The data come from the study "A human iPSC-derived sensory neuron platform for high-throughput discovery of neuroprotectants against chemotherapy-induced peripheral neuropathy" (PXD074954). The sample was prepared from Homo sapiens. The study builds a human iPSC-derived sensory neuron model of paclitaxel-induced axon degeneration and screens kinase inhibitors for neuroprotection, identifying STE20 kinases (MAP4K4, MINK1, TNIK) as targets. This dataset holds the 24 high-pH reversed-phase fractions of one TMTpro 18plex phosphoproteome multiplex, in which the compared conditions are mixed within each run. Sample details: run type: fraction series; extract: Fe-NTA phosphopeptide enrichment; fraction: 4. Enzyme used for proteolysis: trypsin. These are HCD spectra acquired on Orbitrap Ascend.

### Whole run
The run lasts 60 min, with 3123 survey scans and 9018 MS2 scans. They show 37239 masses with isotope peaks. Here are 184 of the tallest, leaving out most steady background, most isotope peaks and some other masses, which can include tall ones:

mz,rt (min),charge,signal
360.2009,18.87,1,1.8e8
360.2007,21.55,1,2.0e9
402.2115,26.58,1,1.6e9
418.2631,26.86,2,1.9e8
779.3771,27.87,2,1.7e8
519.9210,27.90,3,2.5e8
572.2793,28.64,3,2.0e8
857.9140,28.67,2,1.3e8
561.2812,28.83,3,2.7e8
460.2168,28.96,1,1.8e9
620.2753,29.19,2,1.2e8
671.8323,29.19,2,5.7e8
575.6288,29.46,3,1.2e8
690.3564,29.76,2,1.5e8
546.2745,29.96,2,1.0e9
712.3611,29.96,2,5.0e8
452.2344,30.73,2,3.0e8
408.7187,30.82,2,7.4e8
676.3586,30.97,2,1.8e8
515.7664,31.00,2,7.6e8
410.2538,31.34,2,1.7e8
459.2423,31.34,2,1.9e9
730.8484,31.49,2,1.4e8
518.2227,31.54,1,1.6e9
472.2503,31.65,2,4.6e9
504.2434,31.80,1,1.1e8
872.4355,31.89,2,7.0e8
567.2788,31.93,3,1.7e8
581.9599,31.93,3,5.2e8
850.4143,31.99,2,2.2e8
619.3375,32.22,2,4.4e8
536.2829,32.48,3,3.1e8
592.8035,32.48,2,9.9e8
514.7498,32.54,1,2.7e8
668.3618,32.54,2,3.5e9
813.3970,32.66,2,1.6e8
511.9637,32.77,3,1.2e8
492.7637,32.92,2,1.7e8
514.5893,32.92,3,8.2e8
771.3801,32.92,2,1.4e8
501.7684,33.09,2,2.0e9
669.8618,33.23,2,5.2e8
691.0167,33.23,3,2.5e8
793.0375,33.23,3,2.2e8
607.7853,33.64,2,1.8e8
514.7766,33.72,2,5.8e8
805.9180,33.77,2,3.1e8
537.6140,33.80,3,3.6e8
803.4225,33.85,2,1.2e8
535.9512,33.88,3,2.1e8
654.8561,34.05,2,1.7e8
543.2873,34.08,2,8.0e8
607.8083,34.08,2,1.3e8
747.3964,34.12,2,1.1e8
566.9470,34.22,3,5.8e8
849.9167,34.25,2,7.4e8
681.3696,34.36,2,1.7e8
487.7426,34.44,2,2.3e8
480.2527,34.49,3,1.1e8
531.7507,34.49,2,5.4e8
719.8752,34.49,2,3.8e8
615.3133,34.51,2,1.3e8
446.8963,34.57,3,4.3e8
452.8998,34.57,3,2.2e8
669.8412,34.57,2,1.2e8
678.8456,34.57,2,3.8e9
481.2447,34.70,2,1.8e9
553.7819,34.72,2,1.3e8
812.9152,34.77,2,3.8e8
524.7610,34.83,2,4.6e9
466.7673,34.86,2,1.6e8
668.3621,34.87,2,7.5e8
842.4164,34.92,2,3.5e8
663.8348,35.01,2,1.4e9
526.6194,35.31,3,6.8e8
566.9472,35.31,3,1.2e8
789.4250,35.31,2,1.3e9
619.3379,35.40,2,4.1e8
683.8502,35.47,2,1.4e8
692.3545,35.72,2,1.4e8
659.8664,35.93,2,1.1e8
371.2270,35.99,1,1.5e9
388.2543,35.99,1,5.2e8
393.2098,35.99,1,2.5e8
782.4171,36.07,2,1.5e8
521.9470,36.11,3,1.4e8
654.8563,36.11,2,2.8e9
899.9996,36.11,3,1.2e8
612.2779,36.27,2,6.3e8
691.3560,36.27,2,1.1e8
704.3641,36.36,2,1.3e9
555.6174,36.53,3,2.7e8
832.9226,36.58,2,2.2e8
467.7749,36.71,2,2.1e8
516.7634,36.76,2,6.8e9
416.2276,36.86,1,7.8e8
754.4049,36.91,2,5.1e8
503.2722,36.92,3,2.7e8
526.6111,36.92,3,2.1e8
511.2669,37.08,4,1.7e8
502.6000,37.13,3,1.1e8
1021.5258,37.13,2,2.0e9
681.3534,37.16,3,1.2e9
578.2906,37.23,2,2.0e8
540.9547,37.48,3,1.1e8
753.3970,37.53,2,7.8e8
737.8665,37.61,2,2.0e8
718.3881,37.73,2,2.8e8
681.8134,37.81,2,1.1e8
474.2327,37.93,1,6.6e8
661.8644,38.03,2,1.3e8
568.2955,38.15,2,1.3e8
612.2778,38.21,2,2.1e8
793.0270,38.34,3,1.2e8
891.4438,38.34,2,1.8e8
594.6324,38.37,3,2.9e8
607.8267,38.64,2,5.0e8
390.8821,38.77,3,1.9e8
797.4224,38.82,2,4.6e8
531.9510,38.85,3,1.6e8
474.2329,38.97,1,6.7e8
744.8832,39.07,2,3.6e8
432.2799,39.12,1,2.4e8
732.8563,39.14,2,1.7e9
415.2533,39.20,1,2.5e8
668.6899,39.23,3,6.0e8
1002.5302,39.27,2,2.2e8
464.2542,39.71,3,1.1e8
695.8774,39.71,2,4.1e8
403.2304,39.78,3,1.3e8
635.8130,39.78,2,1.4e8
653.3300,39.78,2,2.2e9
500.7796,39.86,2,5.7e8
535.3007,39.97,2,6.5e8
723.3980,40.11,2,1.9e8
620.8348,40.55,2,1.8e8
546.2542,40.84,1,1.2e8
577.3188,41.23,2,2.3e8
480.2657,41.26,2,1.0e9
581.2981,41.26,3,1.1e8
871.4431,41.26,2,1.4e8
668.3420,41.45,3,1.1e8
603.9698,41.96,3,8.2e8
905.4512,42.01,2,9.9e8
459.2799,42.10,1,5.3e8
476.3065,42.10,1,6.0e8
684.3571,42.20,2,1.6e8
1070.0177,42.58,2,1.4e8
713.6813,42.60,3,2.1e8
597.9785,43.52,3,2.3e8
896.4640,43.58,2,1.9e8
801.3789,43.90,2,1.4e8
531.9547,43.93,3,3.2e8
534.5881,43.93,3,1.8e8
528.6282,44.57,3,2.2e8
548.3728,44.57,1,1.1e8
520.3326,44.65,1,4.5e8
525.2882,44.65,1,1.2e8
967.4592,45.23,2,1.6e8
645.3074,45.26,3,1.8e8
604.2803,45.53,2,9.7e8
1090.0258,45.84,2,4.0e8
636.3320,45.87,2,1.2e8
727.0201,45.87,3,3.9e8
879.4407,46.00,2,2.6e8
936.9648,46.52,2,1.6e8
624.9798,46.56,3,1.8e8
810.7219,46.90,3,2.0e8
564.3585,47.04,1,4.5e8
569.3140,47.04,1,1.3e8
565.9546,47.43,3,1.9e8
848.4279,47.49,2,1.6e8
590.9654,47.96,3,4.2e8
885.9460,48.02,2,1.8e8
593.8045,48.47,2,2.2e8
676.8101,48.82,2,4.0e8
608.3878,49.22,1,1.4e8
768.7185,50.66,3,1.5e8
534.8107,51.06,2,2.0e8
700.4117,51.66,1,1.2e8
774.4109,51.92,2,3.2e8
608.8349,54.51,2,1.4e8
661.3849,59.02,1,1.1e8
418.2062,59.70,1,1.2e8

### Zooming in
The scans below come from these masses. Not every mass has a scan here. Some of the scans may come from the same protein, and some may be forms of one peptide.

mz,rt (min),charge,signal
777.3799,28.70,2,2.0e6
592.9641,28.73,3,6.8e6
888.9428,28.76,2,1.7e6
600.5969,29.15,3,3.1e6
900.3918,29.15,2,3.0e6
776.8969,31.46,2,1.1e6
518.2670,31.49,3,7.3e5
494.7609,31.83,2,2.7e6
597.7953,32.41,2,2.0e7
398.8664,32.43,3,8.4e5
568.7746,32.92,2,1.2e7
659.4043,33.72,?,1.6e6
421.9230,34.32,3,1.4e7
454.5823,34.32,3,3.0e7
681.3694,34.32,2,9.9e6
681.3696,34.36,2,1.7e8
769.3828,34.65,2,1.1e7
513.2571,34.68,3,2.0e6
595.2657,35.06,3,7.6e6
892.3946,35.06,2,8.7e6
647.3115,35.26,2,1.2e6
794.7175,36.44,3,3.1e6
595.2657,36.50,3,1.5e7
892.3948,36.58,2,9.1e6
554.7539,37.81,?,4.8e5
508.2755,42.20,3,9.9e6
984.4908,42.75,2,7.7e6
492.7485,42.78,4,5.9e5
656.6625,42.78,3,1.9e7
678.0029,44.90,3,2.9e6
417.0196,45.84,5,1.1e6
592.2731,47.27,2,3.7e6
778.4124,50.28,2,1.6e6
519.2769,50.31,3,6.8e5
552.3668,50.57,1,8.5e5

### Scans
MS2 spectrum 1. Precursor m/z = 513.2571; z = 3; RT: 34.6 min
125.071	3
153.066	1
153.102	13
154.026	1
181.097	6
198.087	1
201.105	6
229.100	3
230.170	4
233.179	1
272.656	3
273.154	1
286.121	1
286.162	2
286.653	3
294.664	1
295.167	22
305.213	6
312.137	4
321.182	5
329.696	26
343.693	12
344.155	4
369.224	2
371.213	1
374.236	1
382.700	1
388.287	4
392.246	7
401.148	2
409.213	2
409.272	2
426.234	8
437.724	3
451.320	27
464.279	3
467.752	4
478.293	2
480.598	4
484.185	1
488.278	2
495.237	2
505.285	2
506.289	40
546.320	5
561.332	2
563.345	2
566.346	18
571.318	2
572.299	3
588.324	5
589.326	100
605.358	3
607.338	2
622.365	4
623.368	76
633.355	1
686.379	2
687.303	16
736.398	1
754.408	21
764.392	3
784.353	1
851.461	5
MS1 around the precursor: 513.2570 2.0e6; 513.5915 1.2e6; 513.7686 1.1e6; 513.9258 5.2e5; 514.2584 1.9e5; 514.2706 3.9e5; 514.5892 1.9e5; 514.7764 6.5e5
Explained peaks: y1 451.320, y2 566.346, y3 623.368, y4 754.408, y5 851.461, y5²⁺ 426.234, b1 392.246, b2 506.289, b3 687.303, b4 784.353, y3-H2O 605.358, y4-H2O 736.398, y6-H3PO4²⁺ 467.752, b2-H2O 488.278, b3-H3PO4 589.326, b4-H3PO4 686.379, a2 478.293, precursor-H3PO4³⁺ 480.598, int(PM-CO) 201.105, int(PM) 229.100, int(PMG) 286.121, int(PMGD) 401.148, whole tag 305.213
Best match: (+304.21)-SNT(+79.97)PMGDK(+304.21)
Posterior probability: 0.99
Source protein: E3 ubiquitin-protein ligase UBR4 (UBR4, Q5T4S7)

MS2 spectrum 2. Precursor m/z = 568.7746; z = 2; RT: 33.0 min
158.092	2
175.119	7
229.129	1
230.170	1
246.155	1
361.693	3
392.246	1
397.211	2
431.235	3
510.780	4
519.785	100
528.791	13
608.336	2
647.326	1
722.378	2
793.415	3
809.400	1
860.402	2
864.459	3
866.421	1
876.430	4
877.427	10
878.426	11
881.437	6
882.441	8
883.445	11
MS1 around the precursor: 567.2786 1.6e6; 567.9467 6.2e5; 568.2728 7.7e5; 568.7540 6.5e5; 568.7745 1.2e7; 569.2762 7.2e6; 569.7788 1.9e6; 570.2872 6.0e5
Explained peaks: y1 175.119, y2 246.155, y4 431.235, b1 392.246, y1-NH3 158.092, y2-NH3 229.129, y6-H3PO4 647.326, b3-H3PO4 608.336, b4-H3PO4 722.378, b5-H3PO4 793.415, b6-H3PO4 864.459, precursor-H3PO4²⁺ 519.785
Best match: (+304.21)-SFS(+79.97)NAAR
Posterior probability: 0.95
Source protein: Nuclear pore complex protein Nup155 (NUP155, O75694)

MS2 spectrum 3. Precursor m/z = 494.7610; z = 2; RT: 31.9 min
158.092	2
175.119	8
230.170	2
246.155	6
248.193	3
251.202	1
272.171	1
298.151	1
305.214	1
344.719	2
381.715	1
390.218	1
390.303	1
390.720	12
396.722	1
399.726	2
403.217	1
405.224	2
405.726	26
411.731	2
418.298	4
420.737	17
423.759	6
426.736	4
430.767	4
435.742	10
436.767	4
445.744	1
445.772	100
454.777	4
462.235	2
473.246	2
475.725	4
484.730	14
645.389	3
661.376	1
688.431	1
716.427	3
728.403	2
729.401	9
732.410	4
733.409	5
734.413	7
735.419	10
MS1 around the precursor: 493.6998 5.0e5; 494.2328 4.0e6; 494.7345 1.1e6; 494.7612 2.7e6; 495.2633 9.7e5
Explained peaks: none
Best match: no reliable match

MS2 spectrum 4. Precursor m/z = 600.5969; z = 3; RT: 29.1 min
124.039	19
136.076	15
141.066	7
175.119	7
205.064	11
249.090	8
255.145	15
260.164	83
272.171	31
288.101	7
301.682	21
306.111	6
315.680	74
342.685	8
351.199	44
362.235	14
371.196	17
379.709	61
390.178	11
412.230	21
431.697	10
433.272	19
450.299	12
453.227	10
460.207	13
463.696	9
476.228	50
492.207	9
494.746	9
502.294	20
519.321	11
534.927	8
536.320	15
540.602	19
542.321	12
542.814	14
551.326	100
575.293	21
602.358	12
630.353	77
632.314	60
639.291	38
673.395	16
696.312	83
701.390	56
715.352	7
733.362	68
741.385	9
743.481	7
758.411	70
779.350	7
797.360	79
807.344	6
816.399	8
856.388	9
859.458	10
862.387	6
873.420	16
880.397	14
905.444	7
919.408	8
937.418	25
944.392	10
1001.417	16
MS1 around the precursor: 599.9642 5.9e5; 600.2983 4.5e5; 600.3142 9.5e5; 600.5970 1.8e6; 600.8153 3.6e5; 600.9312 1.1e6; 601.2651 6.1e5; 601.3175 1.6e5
Explained peaks: y1 175.119, y2 272.171, y4 476.228, y5 639.291, y6 696.312, y7 797.360, y8 944.392, y9 1001.417, b1 362.235, b2 433.272, b6 856.388, y2-NH3 255.145, y4-CH4SO 412.230, y5-CH4SO 575.293, y6-CH4SO 632.314, y7-CH4SO 733.362, y7-H2O 779.350, y7-H2O²⁺ 390.178, y8-CH4SO 880.397, y8-H2O²⁺ 463.696, y9-CH4SO 937.418, y9-H2O²⁺ 492.207, b3-H3PO4 502.294, b4-H3PO4 630.353, b5-H3PO4 701.390, b6-H3PO4 758.411, b7-H3PO4 905.444, int(GM(+15.99)) 205.064, int(M(+15.99)T) 249.090, int(GM(+15.99)T-H2O) 288.101, int(GM(+15.99)T) 306.111, Imm-Y 136.076
Best match: (+304.21)-GAS(+79.97)QAGM(+15.99)TGYGM(+15.99)PR
Posterior probability: 0.99
Source protein: Transgelin-2 (TAGLN2, P37802) (or a close relative)

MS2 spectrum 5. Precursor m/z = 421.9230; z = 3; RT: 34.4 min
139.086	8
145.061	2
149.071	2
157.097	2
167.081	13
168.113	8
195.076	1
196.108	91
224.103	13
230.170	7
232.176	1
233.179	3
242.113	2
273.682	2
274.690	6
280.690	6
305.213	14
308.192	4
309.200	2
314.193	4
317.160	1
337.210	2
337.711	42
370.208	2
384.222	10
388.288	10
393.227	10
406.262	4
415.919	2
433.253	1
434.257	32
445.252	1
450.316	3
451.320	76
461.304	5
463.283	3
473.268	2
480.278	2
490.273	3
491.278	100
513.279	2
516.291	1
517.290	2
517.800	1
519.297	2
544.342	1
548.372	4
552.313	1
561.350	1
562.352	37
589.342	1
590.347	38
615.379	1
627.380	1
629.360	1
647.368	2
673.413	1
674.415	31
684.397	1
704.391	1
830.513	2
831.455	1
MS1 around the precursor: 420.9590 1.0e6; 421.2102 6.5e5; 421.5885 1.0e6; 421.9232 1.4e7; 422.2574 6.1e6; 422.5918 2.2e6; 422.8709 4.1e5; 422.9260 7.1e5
Explained peaks: y1 451.320, y2 548.372, y2²⁺ 274.690, y3²⁺ 309.200, y4 674.415, y4²⁺ 337.711, y6 830.513, b1 434.257, b2 491.278, b3 590.347, b4 647.368, b2-H2O 473.268, b4-H2O 629.360, a1 406.262, a2 463.283, a3 562.352, precursor-H2O³⁺ 415.919, int(S(-18.01)P-CO) 139.086, int(S(-18.01)P-H2O) 149.071, int(GV) 157.097, int(S(-18.01)P) 167.081, int(GS(-18.01)P) 224.103, whole tag 305.213
Best match: (+304.21)-EGVGS(-18.01)PK(+304.21)
Posterior probability: 0.90
Source protein: E3 ubiquitin-protein ligase UBR4 (UBR4, Q5T4S7)

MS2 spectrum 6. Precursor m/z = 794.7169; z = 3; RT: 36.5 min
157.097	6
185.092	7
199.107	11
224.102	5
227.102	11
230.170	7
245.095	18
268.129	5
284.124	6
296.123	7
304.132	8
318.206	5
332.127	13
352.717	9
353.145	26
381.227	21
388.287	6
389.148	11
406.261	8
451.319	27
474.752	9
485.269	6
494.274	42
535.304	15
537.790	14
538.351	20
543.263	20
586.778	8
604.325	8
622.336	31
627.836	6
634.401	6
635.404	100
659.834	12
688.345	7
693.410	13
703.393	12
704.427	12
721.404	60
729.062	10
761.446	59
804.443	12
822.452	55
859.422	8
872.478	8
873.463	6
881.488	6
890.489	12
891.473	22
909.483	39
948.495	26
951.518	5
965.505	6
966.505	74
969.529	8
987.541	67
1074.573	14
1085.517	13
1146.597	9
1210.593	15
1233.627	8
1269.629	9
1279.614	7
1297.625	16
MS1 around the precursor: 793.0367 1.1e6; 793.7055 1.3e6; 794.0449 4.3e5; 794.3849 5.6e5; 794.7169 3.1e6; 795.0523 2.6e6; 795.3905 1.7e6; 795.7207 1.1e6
Explained peaks: y1 451.319, y2 538.351, y3 635.404, y3²⁺ 318.206, y5 859.422, y7 1085.517, y7²⁺ 543.263, y8²⁺ 586.778, b1 406.261, b2 535.304, b3 622.336, b4 721.404, b5 822.452, b6 909.483, b7 966.505, b9 1210.593, b10 1297.625, y4-H3PO4 704.427, y4-H3PO4²⁺ 352.717, y5-H3PO4 761.446, y5-H3PO4²⁺ 381.227, y6-H3PO4 890.489, y7-H3PO4 987.541, y7-H3PO4²⁺ 494.274, y8-H3PO4 1074.573, y8-H3PO4²⁺ 537.790, y10-H3PO4²⁺ 659.834, y11-H3PO4²⁺ 688.345, b3-H2O 604.325, b4-H2O 703.393, b5-H2O 804.443, b6-H2O 891.473, b7-H2O 948.495, b9-CH4SO 1146.597, b10-CH4SO 1233.627, b10-H2O 1279.614, a4 693.410, a6 881.488, a10 1269.629, int(SP-CO) 157.097, int(SP) 185.092, int(PE-CO) 199.107, int(PE) 227.102, int(PM(+15.99)) 245.095, int(PEG) 284.124, int(PM(+15.99)S) 332.127, int(SGPM(+15.99)) 389.148
Best match: (+304.21)-TESVTSGPM(+15.99)SPEGS(+79.97)PSK(+304.21)
Posterior probability: 0.99
Source protein: Beta-adducin (ADD2, P35612)

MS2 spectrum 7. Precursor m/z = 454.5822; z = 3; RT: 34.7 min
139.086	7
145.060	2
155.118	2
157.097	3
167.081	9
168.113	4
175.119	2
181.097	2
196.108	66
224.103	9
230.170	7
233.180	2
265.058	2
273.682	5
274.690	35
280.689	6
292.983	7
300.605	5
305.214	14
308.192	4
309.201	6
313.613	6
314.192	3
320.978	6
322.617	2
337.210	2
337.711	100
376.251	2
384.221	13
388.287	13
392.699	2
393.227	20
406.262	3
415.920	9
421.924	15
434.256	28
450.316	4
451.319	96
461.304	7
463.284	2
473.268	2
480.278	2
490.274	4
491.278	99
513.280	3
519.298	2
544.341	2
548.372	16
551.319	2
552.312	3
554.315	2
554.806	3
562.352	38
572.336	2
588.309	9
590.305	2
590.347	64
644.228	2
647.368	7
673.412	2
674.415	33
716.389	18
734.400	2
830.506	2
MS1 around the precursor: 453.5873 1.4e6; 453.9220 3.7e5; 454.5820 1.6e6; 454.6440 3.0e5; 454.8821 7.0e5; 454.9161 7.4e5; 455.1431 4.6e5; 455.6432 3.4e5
Relative to scan 5, the neutral mass is about 97.98 Da heavier. The peaks in common include scan 5's b1, b2, b3, b4, y1, y2 and y2²⁺.
Explained peaks: y1 451.319, y2 548.372, y2²⁺ 274.690, b1 434.256, b2 491.278, b3 590.347, b4 647.368, y3-H3PO4²⁺ 309.201, y4-H3PO4 674.415, y4-H3PO4²⁺ 337.711, y6-H3PO4 830.506, b2-H2O 473.268, b3-H2O 572.336, b5-H3PO4 716.389, a1 406.262, a2 463.284, a3 562.352, precursor-H3PO4³⁺ 421.924, int(GV) 157.097, int(S(+79.97)P) 265.058, whole tag 305.214
Best match: (+304.21)-EGVGS(+79.97)PK(+304.21)
Posterior probability: 0.99
Source protein: E3 ubiquitin-protein ligase UBR4 (UBR4, Q5T4S7)

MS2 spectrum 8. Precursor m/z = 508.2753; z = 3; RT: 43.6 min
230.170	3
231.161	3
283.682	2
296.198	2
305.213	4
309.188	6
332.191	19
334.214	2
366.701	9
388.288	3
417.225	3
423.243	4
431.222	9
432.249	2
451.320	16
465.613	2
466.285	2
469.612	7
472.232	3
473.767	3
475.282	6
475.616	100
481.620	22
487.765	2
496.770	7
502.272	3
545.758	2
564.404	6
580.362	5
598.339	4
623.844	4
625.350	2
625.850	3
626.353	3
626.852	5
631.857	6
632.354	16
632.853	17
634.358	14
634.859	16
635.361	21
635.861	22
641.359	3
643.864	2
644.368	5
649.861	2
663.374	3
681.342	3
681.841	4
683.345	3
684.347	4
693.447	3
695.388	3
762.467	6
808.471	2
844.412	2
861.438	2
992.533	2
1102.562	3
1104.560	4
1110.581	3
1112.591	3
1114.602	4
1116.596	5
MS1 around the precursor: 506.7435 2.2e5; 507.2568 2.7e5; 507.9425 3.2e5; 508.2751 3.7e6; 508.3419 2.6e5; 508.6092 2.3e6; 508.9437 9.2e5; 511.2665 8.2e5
Explained peaks: y1 451.320, y2 564.404, y3 693.447, b1²⁺ 231.161, b3 663.374, b3²⁺ 332.191, y4-H3PO4 762.467, b4-H3PO4²⁺ 366.701, b5-H3PO4 861.438, b5-H3PO4²⁺ 431.222, b6-H3PO4²⁺ 487.765, precursor-H3PO4³⁺ 475.616, precursor-H2O³⁺ 502.272, whole tag 305.213
Best match: (+304.21)-RSDS(+79.97)ELK(+304.21)
Posterior probability: 0.70
Source protein: Regulator of nonsense transcripts 3B (UPF3B, Q9BZI7), if the peptide is right

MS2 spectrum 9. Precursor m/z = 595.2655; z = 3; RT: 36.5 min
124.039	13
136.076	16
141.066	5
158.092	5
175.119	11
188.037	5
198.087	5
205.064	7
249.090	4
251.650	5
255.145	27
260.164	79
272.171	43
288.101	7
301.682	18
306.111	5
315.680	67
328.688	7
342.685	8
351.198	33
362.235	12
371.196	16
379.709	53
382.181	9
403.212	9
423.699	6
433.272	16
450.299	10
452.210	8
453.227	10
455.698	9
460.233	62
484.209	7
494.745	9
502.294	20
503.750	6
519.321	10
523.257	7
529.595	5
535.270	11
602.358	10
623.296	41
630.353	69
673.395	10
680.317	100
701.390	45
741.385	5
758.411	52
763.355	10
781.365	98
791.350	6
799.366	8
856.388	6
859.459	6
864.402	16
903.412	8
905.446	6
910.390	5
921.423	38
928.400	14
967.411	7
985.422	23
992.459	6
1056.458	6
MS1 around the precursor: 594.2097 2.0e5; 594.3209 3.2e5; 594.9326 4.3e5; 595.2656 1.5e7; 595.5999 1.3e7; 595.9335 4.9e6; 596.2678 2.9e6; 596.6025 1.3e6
Compared with scan 4, this peptide measures about 15.99 Da lighter. Recurring here: scan 4's b1, b2, b6, y1 and y2. Shifted by that mass: scan 4's y4 to 460.233, y5 to 623.296, y6 to 680.317, y7 to 781.365, y8 to 928.400.
Explained peaks: y1 175.119, y2 272.171, y3 403.212, y4 460.233, y5 623.296, y6 680.317, y7 781.365, y8 928.400, y9 985.422, y10 1056.458, b1 362.235, b2 433.272, b5 799.366, b6 856.388, y1-NH3 158.092, y2-NH3 255.145, y7-H2O 763.355, y7-H2O²⁺ 382.181, y8-CH4SO 864.402, y8-H2O 910.390, y8-H2O²⁺ 455.698, y9-CH4SO 921.423, y9-H2O 967.411, y9-H2O²⁺ 484.209, y10-CH4SO 992.459, b3-H3PO4 502.294, b4-H3PO4 630.353, b5-H3PO4 701.390, b6-H3PO4 758.411, b7-H3PO4 905.446, int(GM(+15.99)) 205.064, int(M(+15.99)T) 249.090, int(GM(+15.99)T-H2O) 288.101, int(GM(+15.99)T) 306.111, Imm-Y 136.076
Best match: (+304.21)-GAS(+79.97)QAGM(+15.99)TGYGMPR
Posterior probability: 0.99
Source protein: Transgelin-2 (TAGLN2, P37802) (or a close relative)

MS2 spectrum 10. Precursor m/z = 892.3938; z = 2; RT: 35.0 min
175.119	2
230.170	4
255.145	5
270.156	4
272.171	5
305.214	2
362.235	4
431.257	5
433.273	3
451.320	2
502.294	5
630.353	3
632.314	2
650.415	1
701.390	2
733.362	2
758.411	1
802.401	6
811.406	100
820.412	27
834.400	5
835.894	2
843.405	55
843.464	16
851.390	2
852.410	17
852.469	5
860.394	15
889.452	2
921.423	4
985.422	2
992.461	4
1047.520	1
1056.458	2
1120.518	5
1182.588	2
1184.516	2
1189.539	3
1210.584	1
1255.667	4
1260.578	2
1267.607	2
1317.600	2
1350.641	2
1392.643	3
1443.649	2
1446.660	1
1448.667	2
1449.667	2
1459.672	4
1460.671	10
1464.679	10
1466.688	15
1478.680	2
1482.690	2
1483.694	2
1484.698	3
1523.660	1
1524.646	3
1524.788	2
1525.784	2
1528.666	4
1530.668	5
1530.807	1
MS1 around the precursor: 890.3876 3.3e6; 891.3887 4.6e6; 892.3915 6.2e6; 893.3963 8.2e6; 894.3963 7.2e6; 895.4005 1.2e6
Same neutral mass as scan 9, in a different charge state, but 2 min earlier. A modification may sit on another residue here, which would move the fragments between the two sites. The peaks in common include scan 9's b1, b2, y1, y2, y9 and y10.
Explained peaks: y1 175.119, y2 272.171, y9 985.422, y10 1056.458, y11 1184.516, b1 362.235, b2 433.273, y2-NH3 255.145, y6-CH4SO 632.314, y7-CH4SO 733.362, y9-CH4SO 921.423, y10-CH4SO 992.461, y11-CH4SO 1120.518, b3-H3PO4 502.294, b4-H3PO4 630.353, b5-H3PO4 701.390, b6-H3PO4 758.411, b7-H3PO4 889.452, b9-H3PO4 1047.520, b10-H3PO4 1210.584, b11-H3PO4 1267.607, precursor-H3PO4²⁺ 843.405, precursor-CH4SO²⁺ 860.394, whole tag 305.214
Best match: (+304.21)-GAS(+79.97)QAGMTGYGM(+15.99)PR
Posterior probability: 0.99
Source protein: Transgelin-2 (TAGLN2, P37802) (or a close relative)

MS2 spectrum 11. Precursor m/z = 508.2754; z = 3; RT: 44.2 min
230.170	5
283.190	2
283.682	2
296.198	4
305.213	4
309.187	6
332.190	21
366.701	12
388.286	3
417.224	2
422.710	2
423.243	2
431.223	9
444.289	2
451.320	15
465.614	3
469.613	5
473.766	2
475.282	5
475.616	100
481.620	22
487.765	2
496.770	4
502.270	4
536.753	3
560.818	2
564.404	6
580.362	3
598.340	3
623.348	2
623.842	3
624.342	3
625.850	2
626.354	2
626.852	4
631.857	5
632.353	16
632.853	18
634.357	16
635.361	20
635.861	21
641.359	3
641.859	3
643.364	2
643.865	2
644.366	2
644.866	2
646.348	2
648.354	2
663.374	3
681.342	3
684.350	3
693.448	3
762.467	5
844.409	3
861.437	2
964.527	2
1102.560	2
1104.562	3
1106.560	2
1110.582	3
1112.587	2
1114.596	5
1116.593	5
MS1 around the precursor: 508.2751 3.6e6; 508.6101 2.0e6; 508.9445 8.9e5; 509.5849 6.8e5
Explained peaks: y1 451.320, y2 564.404, y3 693.448, b3 663.374, b3²⁺ 332.190, b6²⁺ 536.753, y4-H3PO4 762.467, y6-H3PO4 964.527, b3-NH3 646.348, b4-H3PO4²⁺ 366.701, b5-H3PO4 861.437, b5-H3PO4²⁺ 431.223, b6-H3PO4²⁺ 487.765, precursor-H3PO4³⁺ 475.616, precursor-H2O³⁺ 502.270, whole tag 305.213
Best match: (+304.21)-RSDS(+79.97)ELK(+304.21)
Posterior probability: 0.85
Source protein: Regulator of nonsense transcripts 3B (UPF3B, Q9BZI7)

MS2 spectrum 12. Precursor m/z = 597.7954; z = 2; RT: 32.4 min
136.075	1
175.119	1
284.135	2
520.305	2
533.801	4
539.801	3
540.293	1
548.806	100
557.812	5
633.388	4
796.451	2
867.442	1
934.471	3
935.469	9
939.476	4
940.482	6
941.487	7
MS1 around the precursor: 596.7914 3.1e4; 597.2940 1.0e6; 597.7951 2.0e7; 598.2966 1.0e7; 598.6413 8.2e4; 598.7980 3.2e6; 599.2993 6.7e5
Explained peaks: y1 175.119, b2 520.305, b3 633.388, b4 796.451, precursor-H3PO4²⁺ 548.806, Imm-Y 136.075
Best match: (+304.21)-SQIYGS(+79.97)R
Posterior probability: 0.90
Other candidates: (+304.21)-SQIY(+79.97)GSR - 0.05
Localization is not certain.
Source protein: X-ray repair cross-complementing protein 6 (XRCC6, P12956)

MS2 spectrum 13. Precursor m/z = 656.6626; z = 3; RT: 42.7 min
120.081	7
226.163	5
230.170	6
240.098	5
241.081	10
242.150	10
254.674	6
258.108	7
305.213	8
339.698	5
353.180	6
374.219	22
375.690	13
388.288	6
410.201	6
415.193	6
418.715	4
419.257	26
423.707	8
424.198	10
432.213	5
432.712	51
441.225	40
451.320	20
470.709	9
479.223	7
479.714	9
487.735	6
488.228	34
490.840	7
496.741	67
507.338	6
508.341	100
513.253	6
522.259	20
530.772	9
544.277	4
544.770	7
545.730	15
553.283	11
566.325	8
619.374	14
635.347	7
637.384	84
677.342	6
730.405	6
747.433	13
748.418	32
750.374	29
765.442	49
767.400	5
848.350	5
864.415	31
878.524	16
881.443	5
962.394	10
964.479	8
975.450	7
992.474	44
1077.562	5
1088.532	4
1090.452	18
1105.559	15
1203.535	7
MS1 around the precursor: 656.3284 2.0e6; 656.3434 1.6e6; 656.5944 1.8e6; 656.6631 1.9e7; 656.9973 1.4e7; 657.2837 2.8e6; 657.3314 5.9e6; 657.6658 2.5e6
Explained peaks: y1 451.320, y1²⁺ 226.163, y2 508.341, y2²⁺ 254.674, y3 637.384, y4 765.442, y5 878.524, b1 419.257, b2 566.325, b4 848.350, b5 962.394, b6 1090.452, b7 1203.535, y3-H2O 619.374, y4-H2O 747.433, y4-NH3 748.418, y4-H2O²⁺ 374.219, b3-H3PO4 635.347, b4-H3PO4 750.374, b5-H3PO4 864.415, b6-H3PO4 992.474, b7-H3PO4 1105.559, int(QE-H2O) 240.098, int(QL) 242.150, int(QE) 258.108, Imm-F 120.081, whole tag 305.213
Best match: (+304.21)-NFS(+79.97)DNQLQEGK(+304.21)
Posterior probability: 0.99
Source protein: Transgelin-2 (TAGLN2, P37802)

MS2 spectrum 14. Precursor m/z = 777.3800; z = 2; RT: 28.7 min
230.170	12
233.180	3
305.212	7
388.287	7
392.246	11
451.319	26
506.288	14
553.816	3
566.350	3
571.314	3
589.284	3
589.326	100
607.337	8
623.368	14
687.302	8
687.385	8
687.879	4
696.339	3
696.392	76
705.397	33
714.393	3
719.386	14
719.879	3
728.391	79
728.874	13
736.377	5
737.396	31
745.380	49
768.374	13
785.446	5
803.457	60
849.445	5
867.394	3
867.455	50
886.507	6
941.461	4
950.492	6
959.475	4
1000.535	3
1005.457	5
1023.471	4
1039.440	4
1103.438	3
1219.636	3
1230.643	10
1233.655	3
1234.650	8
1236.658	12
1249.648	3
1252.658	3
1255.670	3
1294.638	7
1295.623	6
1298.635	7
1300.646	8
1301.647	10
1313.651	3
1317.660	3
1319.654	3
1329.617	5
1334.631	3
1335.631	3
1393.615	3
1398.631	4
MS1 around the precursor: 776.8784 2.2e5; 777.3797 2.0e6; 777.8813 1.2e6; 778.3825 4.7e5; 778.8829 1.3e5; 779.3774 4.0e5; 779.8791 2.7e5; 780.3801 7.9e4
Against scan 1, this peptide measures about 16.00 Da heavier. Shared peaks include that scan's b1, b2, b3, y1, y2 and y3. Shifted by that mass: that scan's y5 to 867.455.
Explained peaks: y1 451.319, y2 566.350, y3 623.368, y5 867.455, b1 392.246, b2 506.288, b3 687.302, b7 1103.438, y5-CH4SO 803.457, y5-H2O 849.445, y6-H3PO4 950.492, b3-H3PO4 589.326, b5-CH4SO 867.394, b7-H3PO4 1005.457, b7-CH4SO 1039.440, precursor-H3PO4²⁺ 728.391, precursor-CH4SO²⁺ 745.380, precursor-H2O²⁺ 768.374, whole tag 305.212
Best match: (+304.21)-SNT(+79.97)PM(+15.99)GDK(+304.21)
Posterior probability: 0.99
Source protein: E3 ubiquitin-protein ligase UBR4 (UBR4, Q5T4S7)

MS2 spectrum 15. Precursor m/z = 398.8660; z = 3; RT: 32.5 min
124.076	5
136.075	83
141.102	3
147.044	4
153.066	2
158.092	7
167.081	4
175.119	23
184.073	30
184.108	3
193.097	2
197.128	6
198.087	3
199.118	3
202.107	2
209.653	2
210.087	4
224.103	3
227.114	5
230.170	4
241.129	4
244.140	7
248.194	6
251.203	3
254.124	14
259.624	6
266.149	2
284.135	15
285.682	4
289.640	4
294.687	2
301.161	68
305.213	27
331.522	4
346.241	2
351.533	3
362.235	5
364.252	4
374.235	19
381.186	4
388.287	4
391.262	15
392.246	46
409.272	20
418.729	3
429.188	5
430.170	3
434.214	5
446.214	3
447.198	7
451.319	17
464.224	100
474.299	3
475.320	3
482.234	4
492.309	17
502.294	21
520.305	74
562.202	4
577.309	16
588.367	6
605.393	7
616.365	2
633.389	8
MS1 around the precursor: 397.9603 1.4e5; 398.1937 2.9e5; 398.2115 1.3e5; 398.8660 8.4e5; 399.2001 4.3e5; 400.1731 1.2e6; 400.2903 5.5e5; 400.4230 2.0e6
The same neutral mass as scan 12, in a different charge state and at about the same time. The peaks in common include scan 12's b2, b3 and y1.
Explained peaks: y1 175.119, y4 562.202, b1 392.246, b2 520.305, b3 633.389, y1-NH3 158.092, y2-H3PO4 244.140, y3-H3PO4 301.161, y4-H3PO4 464.224, y5-H3PO4 577.309, b2-H2O 502.294, b3-NH3 616.365, a1 364.252, a2 492.309, a3 605.393, Imm-Y 136.075, whole tag 305.213
Best match: (+304.21)-SQIYGS(+79.97)R
Posterior probability: 0.85
Source protein: X-ray repair cross-complementing protein 6 (XRCC6, P12956)

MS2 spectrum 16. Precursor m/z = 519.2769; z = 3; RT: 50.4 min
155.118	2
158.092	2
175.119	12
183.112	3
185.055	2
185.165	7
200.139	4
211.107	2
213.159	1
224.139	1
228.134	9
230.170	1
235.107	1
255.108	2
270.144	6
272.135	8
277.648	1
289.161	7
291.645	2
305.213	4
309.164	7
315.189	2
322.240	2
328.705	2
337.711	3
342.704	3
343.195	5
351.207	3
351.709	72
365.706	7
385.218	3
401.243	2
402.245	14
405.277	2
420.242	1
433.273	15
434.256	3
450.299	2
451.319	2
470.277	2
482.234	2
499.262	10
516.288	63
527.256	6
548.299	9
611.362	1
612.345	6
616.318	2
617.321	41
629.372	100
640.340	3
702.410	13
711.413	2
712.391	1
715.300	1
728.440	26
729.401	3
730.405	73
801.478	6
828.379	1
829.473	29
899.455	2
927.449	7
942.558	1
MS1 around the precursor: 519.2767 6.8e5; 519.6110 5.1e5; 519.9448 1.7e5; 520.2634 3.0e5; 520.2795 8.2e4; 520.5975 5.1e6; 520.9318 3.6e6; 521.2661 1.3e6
Explained peaks: y1 175.119, y2 289.161, y3 402.245, y4 516.288, y5 629.372, y5²⁺ 315.189, y6 728.440, b1 433.273, b2 548.299, b3 715.300, b4 828.379, b5 927.449, y1-NH3 158.092, y2-NH3 272.135, y3-NH3 385.218, y4-NH3 499.262, y5-NH3 612.345, y6-NH3 711.413, b3-H3PO4 617.321, b4-H3PO4 730.405, b5-H3PO4 829.473, b6-H3PO4 942.558, a1 405.277, a5 899.455, int(LV-CO) 185.165, int(IN-CO) 200.139, int(LV) 213.159, int(IN) 228.134, whole tag 305.213
Best match: (+304.21)-QDS(+79.97)LVINLNR
Posterior probability: 0.99
Source protein: FACT complex subunit SPT16 (SUPT16H, Q9Y5B9)

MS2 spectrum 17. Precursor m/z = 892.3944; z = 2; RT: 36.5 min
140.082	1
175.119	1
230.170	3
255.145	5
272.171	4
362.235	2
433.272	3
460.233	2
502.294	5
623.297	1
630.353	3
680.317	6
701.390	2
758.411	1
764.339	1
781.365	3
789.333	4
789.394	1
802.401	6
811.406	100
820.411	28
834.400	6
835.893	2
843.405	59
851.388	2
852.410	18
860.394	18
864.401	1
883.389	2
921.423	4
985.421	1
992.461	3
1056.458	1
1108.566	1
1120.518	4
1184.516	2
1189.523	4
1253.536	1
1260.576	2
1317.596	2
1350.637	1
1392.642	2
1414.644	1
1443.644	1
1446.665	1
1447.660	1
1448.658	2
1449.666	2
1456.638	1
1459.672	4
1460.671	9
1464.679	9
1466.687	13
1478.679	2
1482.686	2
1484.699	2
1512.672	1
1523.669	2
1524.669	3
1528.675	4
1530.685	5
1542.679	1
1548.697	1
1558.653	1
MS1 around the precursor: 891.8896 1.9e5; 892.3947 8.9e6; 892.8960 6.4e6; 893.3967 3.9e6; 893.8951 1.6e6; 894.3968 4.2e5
Same neutral mass as scan 9, in a different charge state and at about the same time. The peaks in common include scan 9's y1, y2, y4, y5, y6, y7, y9 and y10.
Explained peaks: y1 175.119, y2 272.171, y4 460.233, y5 623.297, y6 680.317, y7 781.365, y9 985.421, y10 1056.458, y11 1184.516, b1 362.235, b2 433.272, y2-NH3 255.145, y7-NH3 764.339, y8-CH4SO 864.401, y9-CH4SO 921.423, y10-CH4SO 992.461, y11-CH4SO 1120.518, y12-H3PO4 1253.536, b3-H3PO4 502.294, b4-H3PO4 630.353, b5-H3PO4 701.390, b6-H3PO4 758.411, b12-H3PO4 1414.644, precursor-H3PO4²⁺ 843.405, precursor-CH4SO²⁺ 860.394, precursor-H2O²⁺ 883.389
Best match: (+304.21)-GAS(+79.97)QAGM(+15.99)TGYGMPR
Posterior probability: 0.99
Source protein: Transgelin-2 (TAGLN2, P37802) (or a close relative)

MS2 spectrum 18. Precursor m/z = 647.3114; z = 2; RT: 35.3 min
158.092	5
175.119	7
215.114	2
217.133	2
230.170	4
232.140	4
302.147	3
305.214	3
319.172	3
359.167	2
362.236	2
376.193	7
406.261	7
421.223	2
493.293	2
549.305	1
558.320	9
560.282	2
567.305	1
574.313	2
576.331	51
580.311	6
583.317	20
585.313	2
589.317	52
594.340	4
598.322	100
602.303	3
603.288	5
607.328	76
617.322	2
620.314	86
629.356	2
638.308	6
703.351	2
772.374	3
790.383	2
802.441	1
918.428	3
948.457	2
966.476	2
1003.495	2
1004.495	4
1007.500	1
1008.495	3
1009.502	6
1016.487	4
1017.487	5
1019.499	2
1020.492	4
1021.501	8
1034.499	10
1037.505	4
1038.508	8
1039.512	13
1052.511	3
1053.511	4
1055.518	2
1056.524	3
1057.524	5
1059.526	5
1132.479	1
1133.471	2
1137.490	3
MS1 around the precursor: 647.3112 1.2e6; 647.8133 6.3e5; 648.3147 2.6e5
Explained peaks: y1 175.119, y2 232.140, y3 319.172, y4 376.193, y6 620.314, b1 406.261, b2 493.293, b5 918.428, y1-NH3 158.092, y2-NH3 215.114, y3-NH3 302.147, y4-NH3 359.167, y6-H2O 602.303, y6-NH3 603.288, y7-H3PO4 703.351, y8-H3PO4 790.383, b3-H3PO4 576.331, precursor-H3PO4²⁺ 598.322, precursor-H2O²⁺ 638.308, whole tag 305.214
Best match: (+304.21)-TST(+79.97)PFGSGR
Posterior probability: 0.99
Source protein: M-phase-specific PLK1-interacting protein (MPLKIP, Q8TAP9)

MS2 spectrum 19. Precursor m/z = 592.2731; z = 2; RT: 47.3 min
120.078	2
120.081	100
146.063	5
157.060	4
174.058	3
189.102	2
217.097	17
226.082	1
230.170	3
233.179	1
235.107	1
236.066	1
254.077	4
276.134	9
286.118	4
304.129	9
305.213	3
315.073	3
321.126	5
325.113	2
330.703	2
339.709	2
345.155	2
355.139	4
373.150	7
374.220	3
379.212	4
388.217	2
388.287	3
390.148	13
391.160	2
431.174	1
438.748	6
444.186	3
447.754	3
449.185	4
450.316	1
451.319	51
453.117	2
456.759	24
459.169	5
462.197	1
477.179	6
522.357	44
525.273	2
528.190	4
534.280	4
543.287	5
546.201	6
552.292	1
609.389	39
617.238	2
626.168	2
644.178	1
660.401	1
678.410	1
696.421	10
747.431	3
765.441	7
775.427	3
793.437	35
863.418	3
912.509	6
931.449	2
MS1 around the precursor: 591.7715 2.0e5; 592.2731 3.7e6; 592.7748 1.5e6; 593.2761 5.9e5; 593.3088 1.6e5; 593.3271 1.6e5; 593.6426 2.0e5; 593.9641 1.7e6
Explained peaks: y1 451.319, y2 522.357, y3 609.389, y4 696.421, y5 863.418, b1 174.058, b2 321.126, y4-H2O 678.410, y4-H2O²⁺ 339.709, y5-H3PO4 765.441, y6-H3PO4 912.509, y6-H3PO4²⁺ 456.759, b3-H3PO4 390.148, b4-H3PO4 477.179, b5-H2O 644.178, a1 146.063, precursor-H3PO4²⁺ 543.287, int(FS(+79.97)) 315.073, Imm-F 120.081, whole tag 305.213
Best match: (+42.01)-MFS(+79.97)SSAK(+304.21)
Posterior probability: 0.98
Source protein: Small ribosomal subunit protein eS7 (RPS7, P62081)

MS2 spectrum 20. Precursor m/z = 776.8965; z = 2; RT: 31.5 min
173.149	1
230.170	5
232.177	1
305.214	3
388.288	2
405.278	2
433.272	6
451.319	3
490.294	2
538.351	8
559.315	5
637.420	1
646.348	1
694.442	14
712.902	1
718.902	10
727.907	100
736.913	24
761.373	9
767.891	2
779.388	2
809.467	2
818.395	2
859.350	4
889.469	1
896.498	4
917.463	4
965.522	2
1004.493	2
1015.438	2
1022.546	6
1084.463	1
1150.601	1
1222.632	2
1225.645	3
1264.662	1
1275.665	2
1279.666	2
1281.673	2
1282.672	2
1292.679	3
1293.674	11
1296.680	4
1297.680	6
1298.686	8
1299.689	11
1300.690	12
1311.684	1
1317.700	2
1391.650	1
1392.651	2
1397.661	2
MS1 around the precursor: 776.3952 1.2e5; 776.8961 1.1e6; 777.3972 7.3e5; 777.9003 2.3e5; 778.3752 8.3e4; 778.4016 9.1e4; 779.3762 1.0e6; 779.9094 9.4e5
Explained peaks: y1 451.319, y2 538.351, y3 637.420, y4 694.442, y5 809.467, y6 896.498, b1 433.272, b2 490.294, b5 859.350, b7 1015.438, y7-H3PO4 965.522, y8-H3PO4 1022.546, b3-H3PO4 559.315, b4-H3PO4 646.348, b5-H3PO4 761.373, b6-H3PO4 818.395, b7-H3PO4 917.463, b8-H3PO4 1004.493, b8-H2O 1084.463, a1 405.278, precursor-H3PO4²⁺ 727.907, precursor-H2O²⁺ 767.891, whole tag 305.214
Best match: (+304.21)-QGS(+79.97)SDGVSK(+304.21)
Posterior probability: 0.98
Source protein: Constitutive coactivator of PPAR-gamma-like protein 2 (FAM120C, Q9NX05)

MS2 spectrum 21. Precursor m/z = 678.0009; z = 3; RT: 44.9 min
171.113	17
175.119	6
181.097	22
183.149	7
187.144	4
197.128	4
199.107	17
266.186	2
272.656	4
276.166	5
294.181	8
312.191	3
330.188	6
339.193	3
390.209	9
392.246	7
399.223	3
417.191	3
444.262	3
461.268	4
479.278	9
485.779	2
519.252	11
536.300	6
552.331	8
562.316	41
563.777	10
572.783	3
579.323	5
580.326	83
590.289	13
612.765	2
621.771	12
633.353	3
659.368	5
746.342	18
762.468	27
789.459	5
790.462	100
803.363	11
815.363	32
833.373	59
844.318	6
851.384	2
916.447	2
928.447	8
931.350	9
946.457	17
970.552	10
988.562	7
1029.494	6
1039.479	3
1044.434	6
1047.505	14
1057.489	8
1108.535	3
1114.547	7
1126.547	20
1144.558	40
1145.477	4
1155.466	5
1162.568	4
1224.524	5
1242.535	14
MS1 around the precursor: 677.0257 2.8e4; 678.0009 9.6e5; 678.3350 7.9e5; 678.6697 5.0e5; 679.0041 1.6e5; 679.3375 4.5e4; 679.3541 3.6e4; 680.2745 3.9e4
Explained peaks: y1 175.119, y2 276.166, y3 390.209, y4 519.252, y5 590.289, y7 844.318, y8 931.350, y9 1044.434, y10 1145.477, y11 1242.535, y11²⁺ 621.771, b1 392.246, b2 479.278, b3 580.326, b5 790.462, b7 988.562, y7-H3PO4 746.342, y8-H3PO4 833.373, y8-H3PO4²⁺ 417.191, y9-H3PO4 946.457, y10-H3PO4 1047.505, y11-H3PO4 1144.558, y11-H2O 1224.524, y11-H3PO4²⁺ 572.783, y11-H2O²⁺ 612.765, b2-H2O 461.268, b3-H2O 562.316, b4-H2O 659.368, b7-H2O 970.552, a3 552.331, a5 762.468, int(TP-CO) 171.113, int(TP-H2O) 181.097, int(TP) 199.107, int(TPL-H2O) 294.181, int(TPL) 312.191, int(STPL) 399.223
Best match: (+304.21)-SSTPLPTISSS(+79.97)AENTR
Posterior probability: 0.60
Other candidates: (+304.21)-SSTPLPTISS(+79.97)SAENTR - 0.40
Localization is not certain.
Source protein: Lamina-associated polypeptide 2, isoforms beta/gamma (TMPO, P42167)

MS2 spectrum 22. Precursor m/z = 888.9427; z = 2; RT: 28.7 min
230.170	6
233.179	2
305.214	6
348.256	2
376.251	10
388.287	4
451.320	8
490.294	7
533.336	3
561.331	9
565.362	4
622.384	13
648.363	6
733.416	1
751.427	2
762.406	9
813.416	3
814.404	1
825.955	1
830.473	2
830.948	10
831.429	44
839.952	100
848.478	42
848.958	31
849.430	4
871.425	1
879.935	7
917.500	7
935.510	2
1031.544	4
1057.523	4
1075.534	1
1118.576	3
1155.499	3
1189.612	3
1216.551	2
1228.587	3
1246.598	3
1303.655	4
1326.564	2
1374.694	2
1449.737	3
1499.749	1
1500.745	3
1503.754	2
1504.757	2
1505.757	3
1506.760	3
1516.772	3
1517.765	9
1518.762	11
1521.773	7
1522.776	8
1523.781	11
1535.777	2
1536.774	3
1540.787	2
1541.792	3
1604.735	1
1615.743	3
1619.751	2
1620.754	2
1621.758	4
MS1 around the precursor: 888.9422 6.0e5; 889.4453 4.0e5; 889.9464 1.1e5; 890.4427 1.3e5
Explained peaks: y1 451.320, y2 565.362, y3 622.384, y4 751.427, y5 848.478, y8 1216.551, b1 376.251, b2 490.294, b3 561.331, b4 648.363, b5 762.406, b8 1155.499, b10 1326.564, y4-H2O 733.416, y5-H2O 830.473, y6-H3PO4 917.500, y7-H3PO4 1031.544, y8-H3PO4 1118.576, y9-H3PO4 1189.612, y10-H3PO4 1303.655, b6-H3PO4 831.429, b8-H3PO4 1057.523, b10-H3PO4 1228.587, a1 348.256, a3 533.336, precursor-H3PO4²⁺ 839.952, precursor-H2O²⁺ 879.935, whole tag 305.214
Best match: (+304.21)-ANASNS(+79.97)PEGNK(+304.21)
Posterior probability: 0.99
Source protein: Zinc finger protein 800 (ZNF800, Q2TB10)

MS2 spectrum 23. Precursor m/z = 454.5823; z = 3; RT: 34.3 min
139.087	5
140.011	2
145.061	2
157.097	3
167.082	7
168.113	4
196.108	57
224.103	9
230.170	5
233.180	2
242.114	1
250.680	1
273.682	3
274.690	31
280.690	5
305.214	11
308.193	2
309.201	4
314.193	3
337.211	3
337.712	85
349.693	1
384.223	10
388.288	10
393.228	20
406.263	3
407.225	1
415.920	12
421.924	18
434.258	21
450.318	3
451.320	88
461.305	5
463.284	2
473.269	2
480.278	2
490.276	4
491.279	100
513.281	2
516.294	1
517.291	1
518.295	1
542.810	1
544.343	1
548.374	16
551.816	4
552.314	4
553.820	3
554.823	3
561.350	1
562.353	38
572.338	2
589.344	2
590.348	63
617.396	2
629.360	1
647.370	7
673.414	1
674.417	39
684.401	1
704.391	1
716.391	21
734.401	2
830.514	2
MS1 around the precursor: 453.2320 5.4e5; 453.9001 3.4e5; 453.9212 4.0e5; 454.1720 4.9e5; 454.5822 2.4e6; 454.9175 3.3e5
Same precursor as scan 7 and at about the same time. The peaks in common include scan 7's b1, b2, b3, b4, y1, y2 and y2²⁺.
Explained peaks: y1 451.320, y2 548.374, y2²⁺ 274.690, b1 434.258, b2 491.279, b3 590.348, b4 647.370, y3-H3PO4 617.396, y3-H3PO4²⁺ 309.201, y4-H3PO4 674.417, y4-H3PO4²⁺ 337.712, y6-H3PO4 830.514, b2-H2O 473.269, b3-H2O 572.338, b4-H2O 629.360, b5-H3PO4 716.391, a1 406.263, a2 463.284, a3 562.353, precursor-H3PO4³⁺ 421.924, int(GV) 157.097, whole tag 305.214
Best match: (+304.21)-EGVGS(+79.97)PK(+304.21)
Posterior probability: 0.98
Source protein: E3 ubiquitin-protein ligase UBR4 (UBR4, Q5T4S7)

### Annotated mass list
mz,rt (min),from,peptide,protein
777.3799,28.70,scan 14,(+304.21)-SNT(+79.97)PM(+15.99)GDK(+304.21),UBR4
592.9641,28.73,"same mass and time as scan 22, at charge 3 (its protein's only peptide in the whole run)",(+304.21)-ANASNS(+79.97)PEGNK(+304.21),ZNF800 (rests on one peptide)
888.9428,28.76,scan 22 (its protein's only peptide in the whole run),(+304.21)-ANASNS(+79.97)PEGNK(+304.21),ZNF800 (rests on one peptide)
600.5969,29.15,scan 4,(+304.21)-GAS(+79.97)QAGM(+15.99)TGYGM(+15.99)PR,TAGLN2 (or a close relative)
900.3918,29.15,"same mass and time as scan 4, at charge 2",(+304.21)-GAS(+79.97)QAGM(+15.99)TGYGM(+15.99)PR,TAGLN2 (or a close relative)
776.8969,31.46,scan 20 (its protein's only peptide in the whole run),(+304.21)-QGS(+79.97)SDGVSK(+304.21),FAM120C (rests on one peptide)
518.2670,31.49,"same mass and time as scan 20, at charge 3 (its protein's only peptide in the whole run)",(+304.21)-QGS(+79.97)SDGVSK(+304.21),FAM120C (rests on one peptide)
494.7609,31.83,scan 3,unassigned,-
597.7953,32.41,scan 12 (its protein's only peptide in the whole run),(+304.21)-SQIYGS(+79.97)R (site uncertain),XRCC6 (rests on one peptide)
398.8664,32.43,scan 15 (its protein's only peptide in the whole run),(+304.21)-SQIYGS(+79.97)R,XRCC6 (rests on one peptide)
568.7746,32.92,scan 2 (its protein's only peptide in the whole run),(+304.21)-SFS(+79.97)NAAR,NUP155 (rests on one peptide)
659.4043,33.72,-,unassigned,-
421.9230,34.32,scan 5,(+304.21)-EGVGS(-18.01)PK(+304.21),UBR4
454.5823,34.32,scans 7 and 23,(+304.21)-EGVGS(+79.97)PK(+304.21),UBR4
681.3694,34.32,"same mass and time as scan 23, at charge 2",(+304.21)-EGVGS(+79.97)PK(+304.21),UBR4
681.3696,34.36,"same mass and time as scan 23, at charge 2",(+304.21)-EGVGS(+79.97)PK(+304.21),UBR4
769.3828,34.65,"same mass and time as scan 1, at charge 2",(+304.21)-SNT(+79.97)PMGDK(+304.21),UBR4
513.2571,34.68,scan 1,(+304.21)-SNT(+79.97)PMGDK(+304.21),UBR4
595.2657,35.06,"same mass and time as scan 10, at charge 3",(+304.21)-GAS(+79.97)QAGMTGYGM(+15.99)PR,TAGLN2 (or a close relative)
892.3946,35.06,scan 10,(+304.21)-GAS(+79.97)QAGMTGYGM(+15.99)PR,TAGLN2 (or a close relative)
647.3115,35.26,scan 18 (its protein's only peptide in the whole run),(+304.21)-TST(+79.97)PFGSGR,MPLKIP (rests on one peptide)
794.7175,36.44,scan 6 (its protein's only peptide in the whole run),(+304.21)-TESVTSGPM(+15.99)SPEGS(+79.97)PSK(+304.21),ADD2 (rests on one peptide)
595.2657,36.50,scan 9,(+304.21)-GAS(+79.97)QAGM(+15.99)TGYGMPR,TAGLN2 (or a close relative)
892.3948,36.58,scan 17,(+304.21)-GAS(+79.97)QAGM(+15.99)TGYGMPR,TAGLN2 (or a close relative)
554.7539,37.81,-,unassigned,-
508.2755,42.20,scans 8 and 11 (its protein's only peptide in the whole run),(+304.21)-RSDS(+79.97)ELK(+304.21),UPF3B (rests on one peptide)
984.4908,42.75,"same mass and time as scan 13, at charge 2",(+304.21)-NFS(+79.97)DNQLQEGK(+304.21),TAGLN2
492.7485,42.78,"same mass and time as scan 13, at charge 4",(+304.21)-NFS(+79.97)DNQLQEGK(+304.21),TAGLN2
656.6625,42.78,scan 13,(+304.21)-NFS(+79.97)DNQLQEGK(+304.21),TAGLN2
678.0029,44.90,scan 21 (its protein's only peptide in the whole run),(+304.21)-SSTPLPTISSS(+79.97)AENTR (site uncertain),TMPO (rests on one peptide)
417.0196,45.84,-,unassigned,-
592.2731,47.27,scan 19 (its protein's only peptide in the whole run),(+42.01)-MFS(+79.97)SSAK(+304.21),RPS7 (rests on one peptide)
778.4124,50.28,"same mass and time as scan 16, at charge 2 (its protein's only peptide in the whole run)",(+304.21)-QDS(+79.97)LVINLNR,SUPT16H (rests on one peptide)
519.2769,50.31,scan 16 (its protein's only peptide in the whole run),(+304.21)-QDS(+79.97)LVINLNR,SUPT16H (rests on one peptide)
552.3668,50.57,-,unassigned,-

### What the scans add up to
- Scans 1, 5, 7, 14 and 23: 2 peptides of E3 ubiquitin-protein ligase UBR4 (UBR4, Q5T4S7). These scans cover residues 453-459 and 2722-2729 of its 5183 residues.
- Scans 4, 9, 10, 13 and 17: 2 peptides of Transgelin-2 (TAGLN2, P37802). These scans cover residues 161-171 and 183-196 of its 199 residues. 1 of the peptides could also come from a close relative.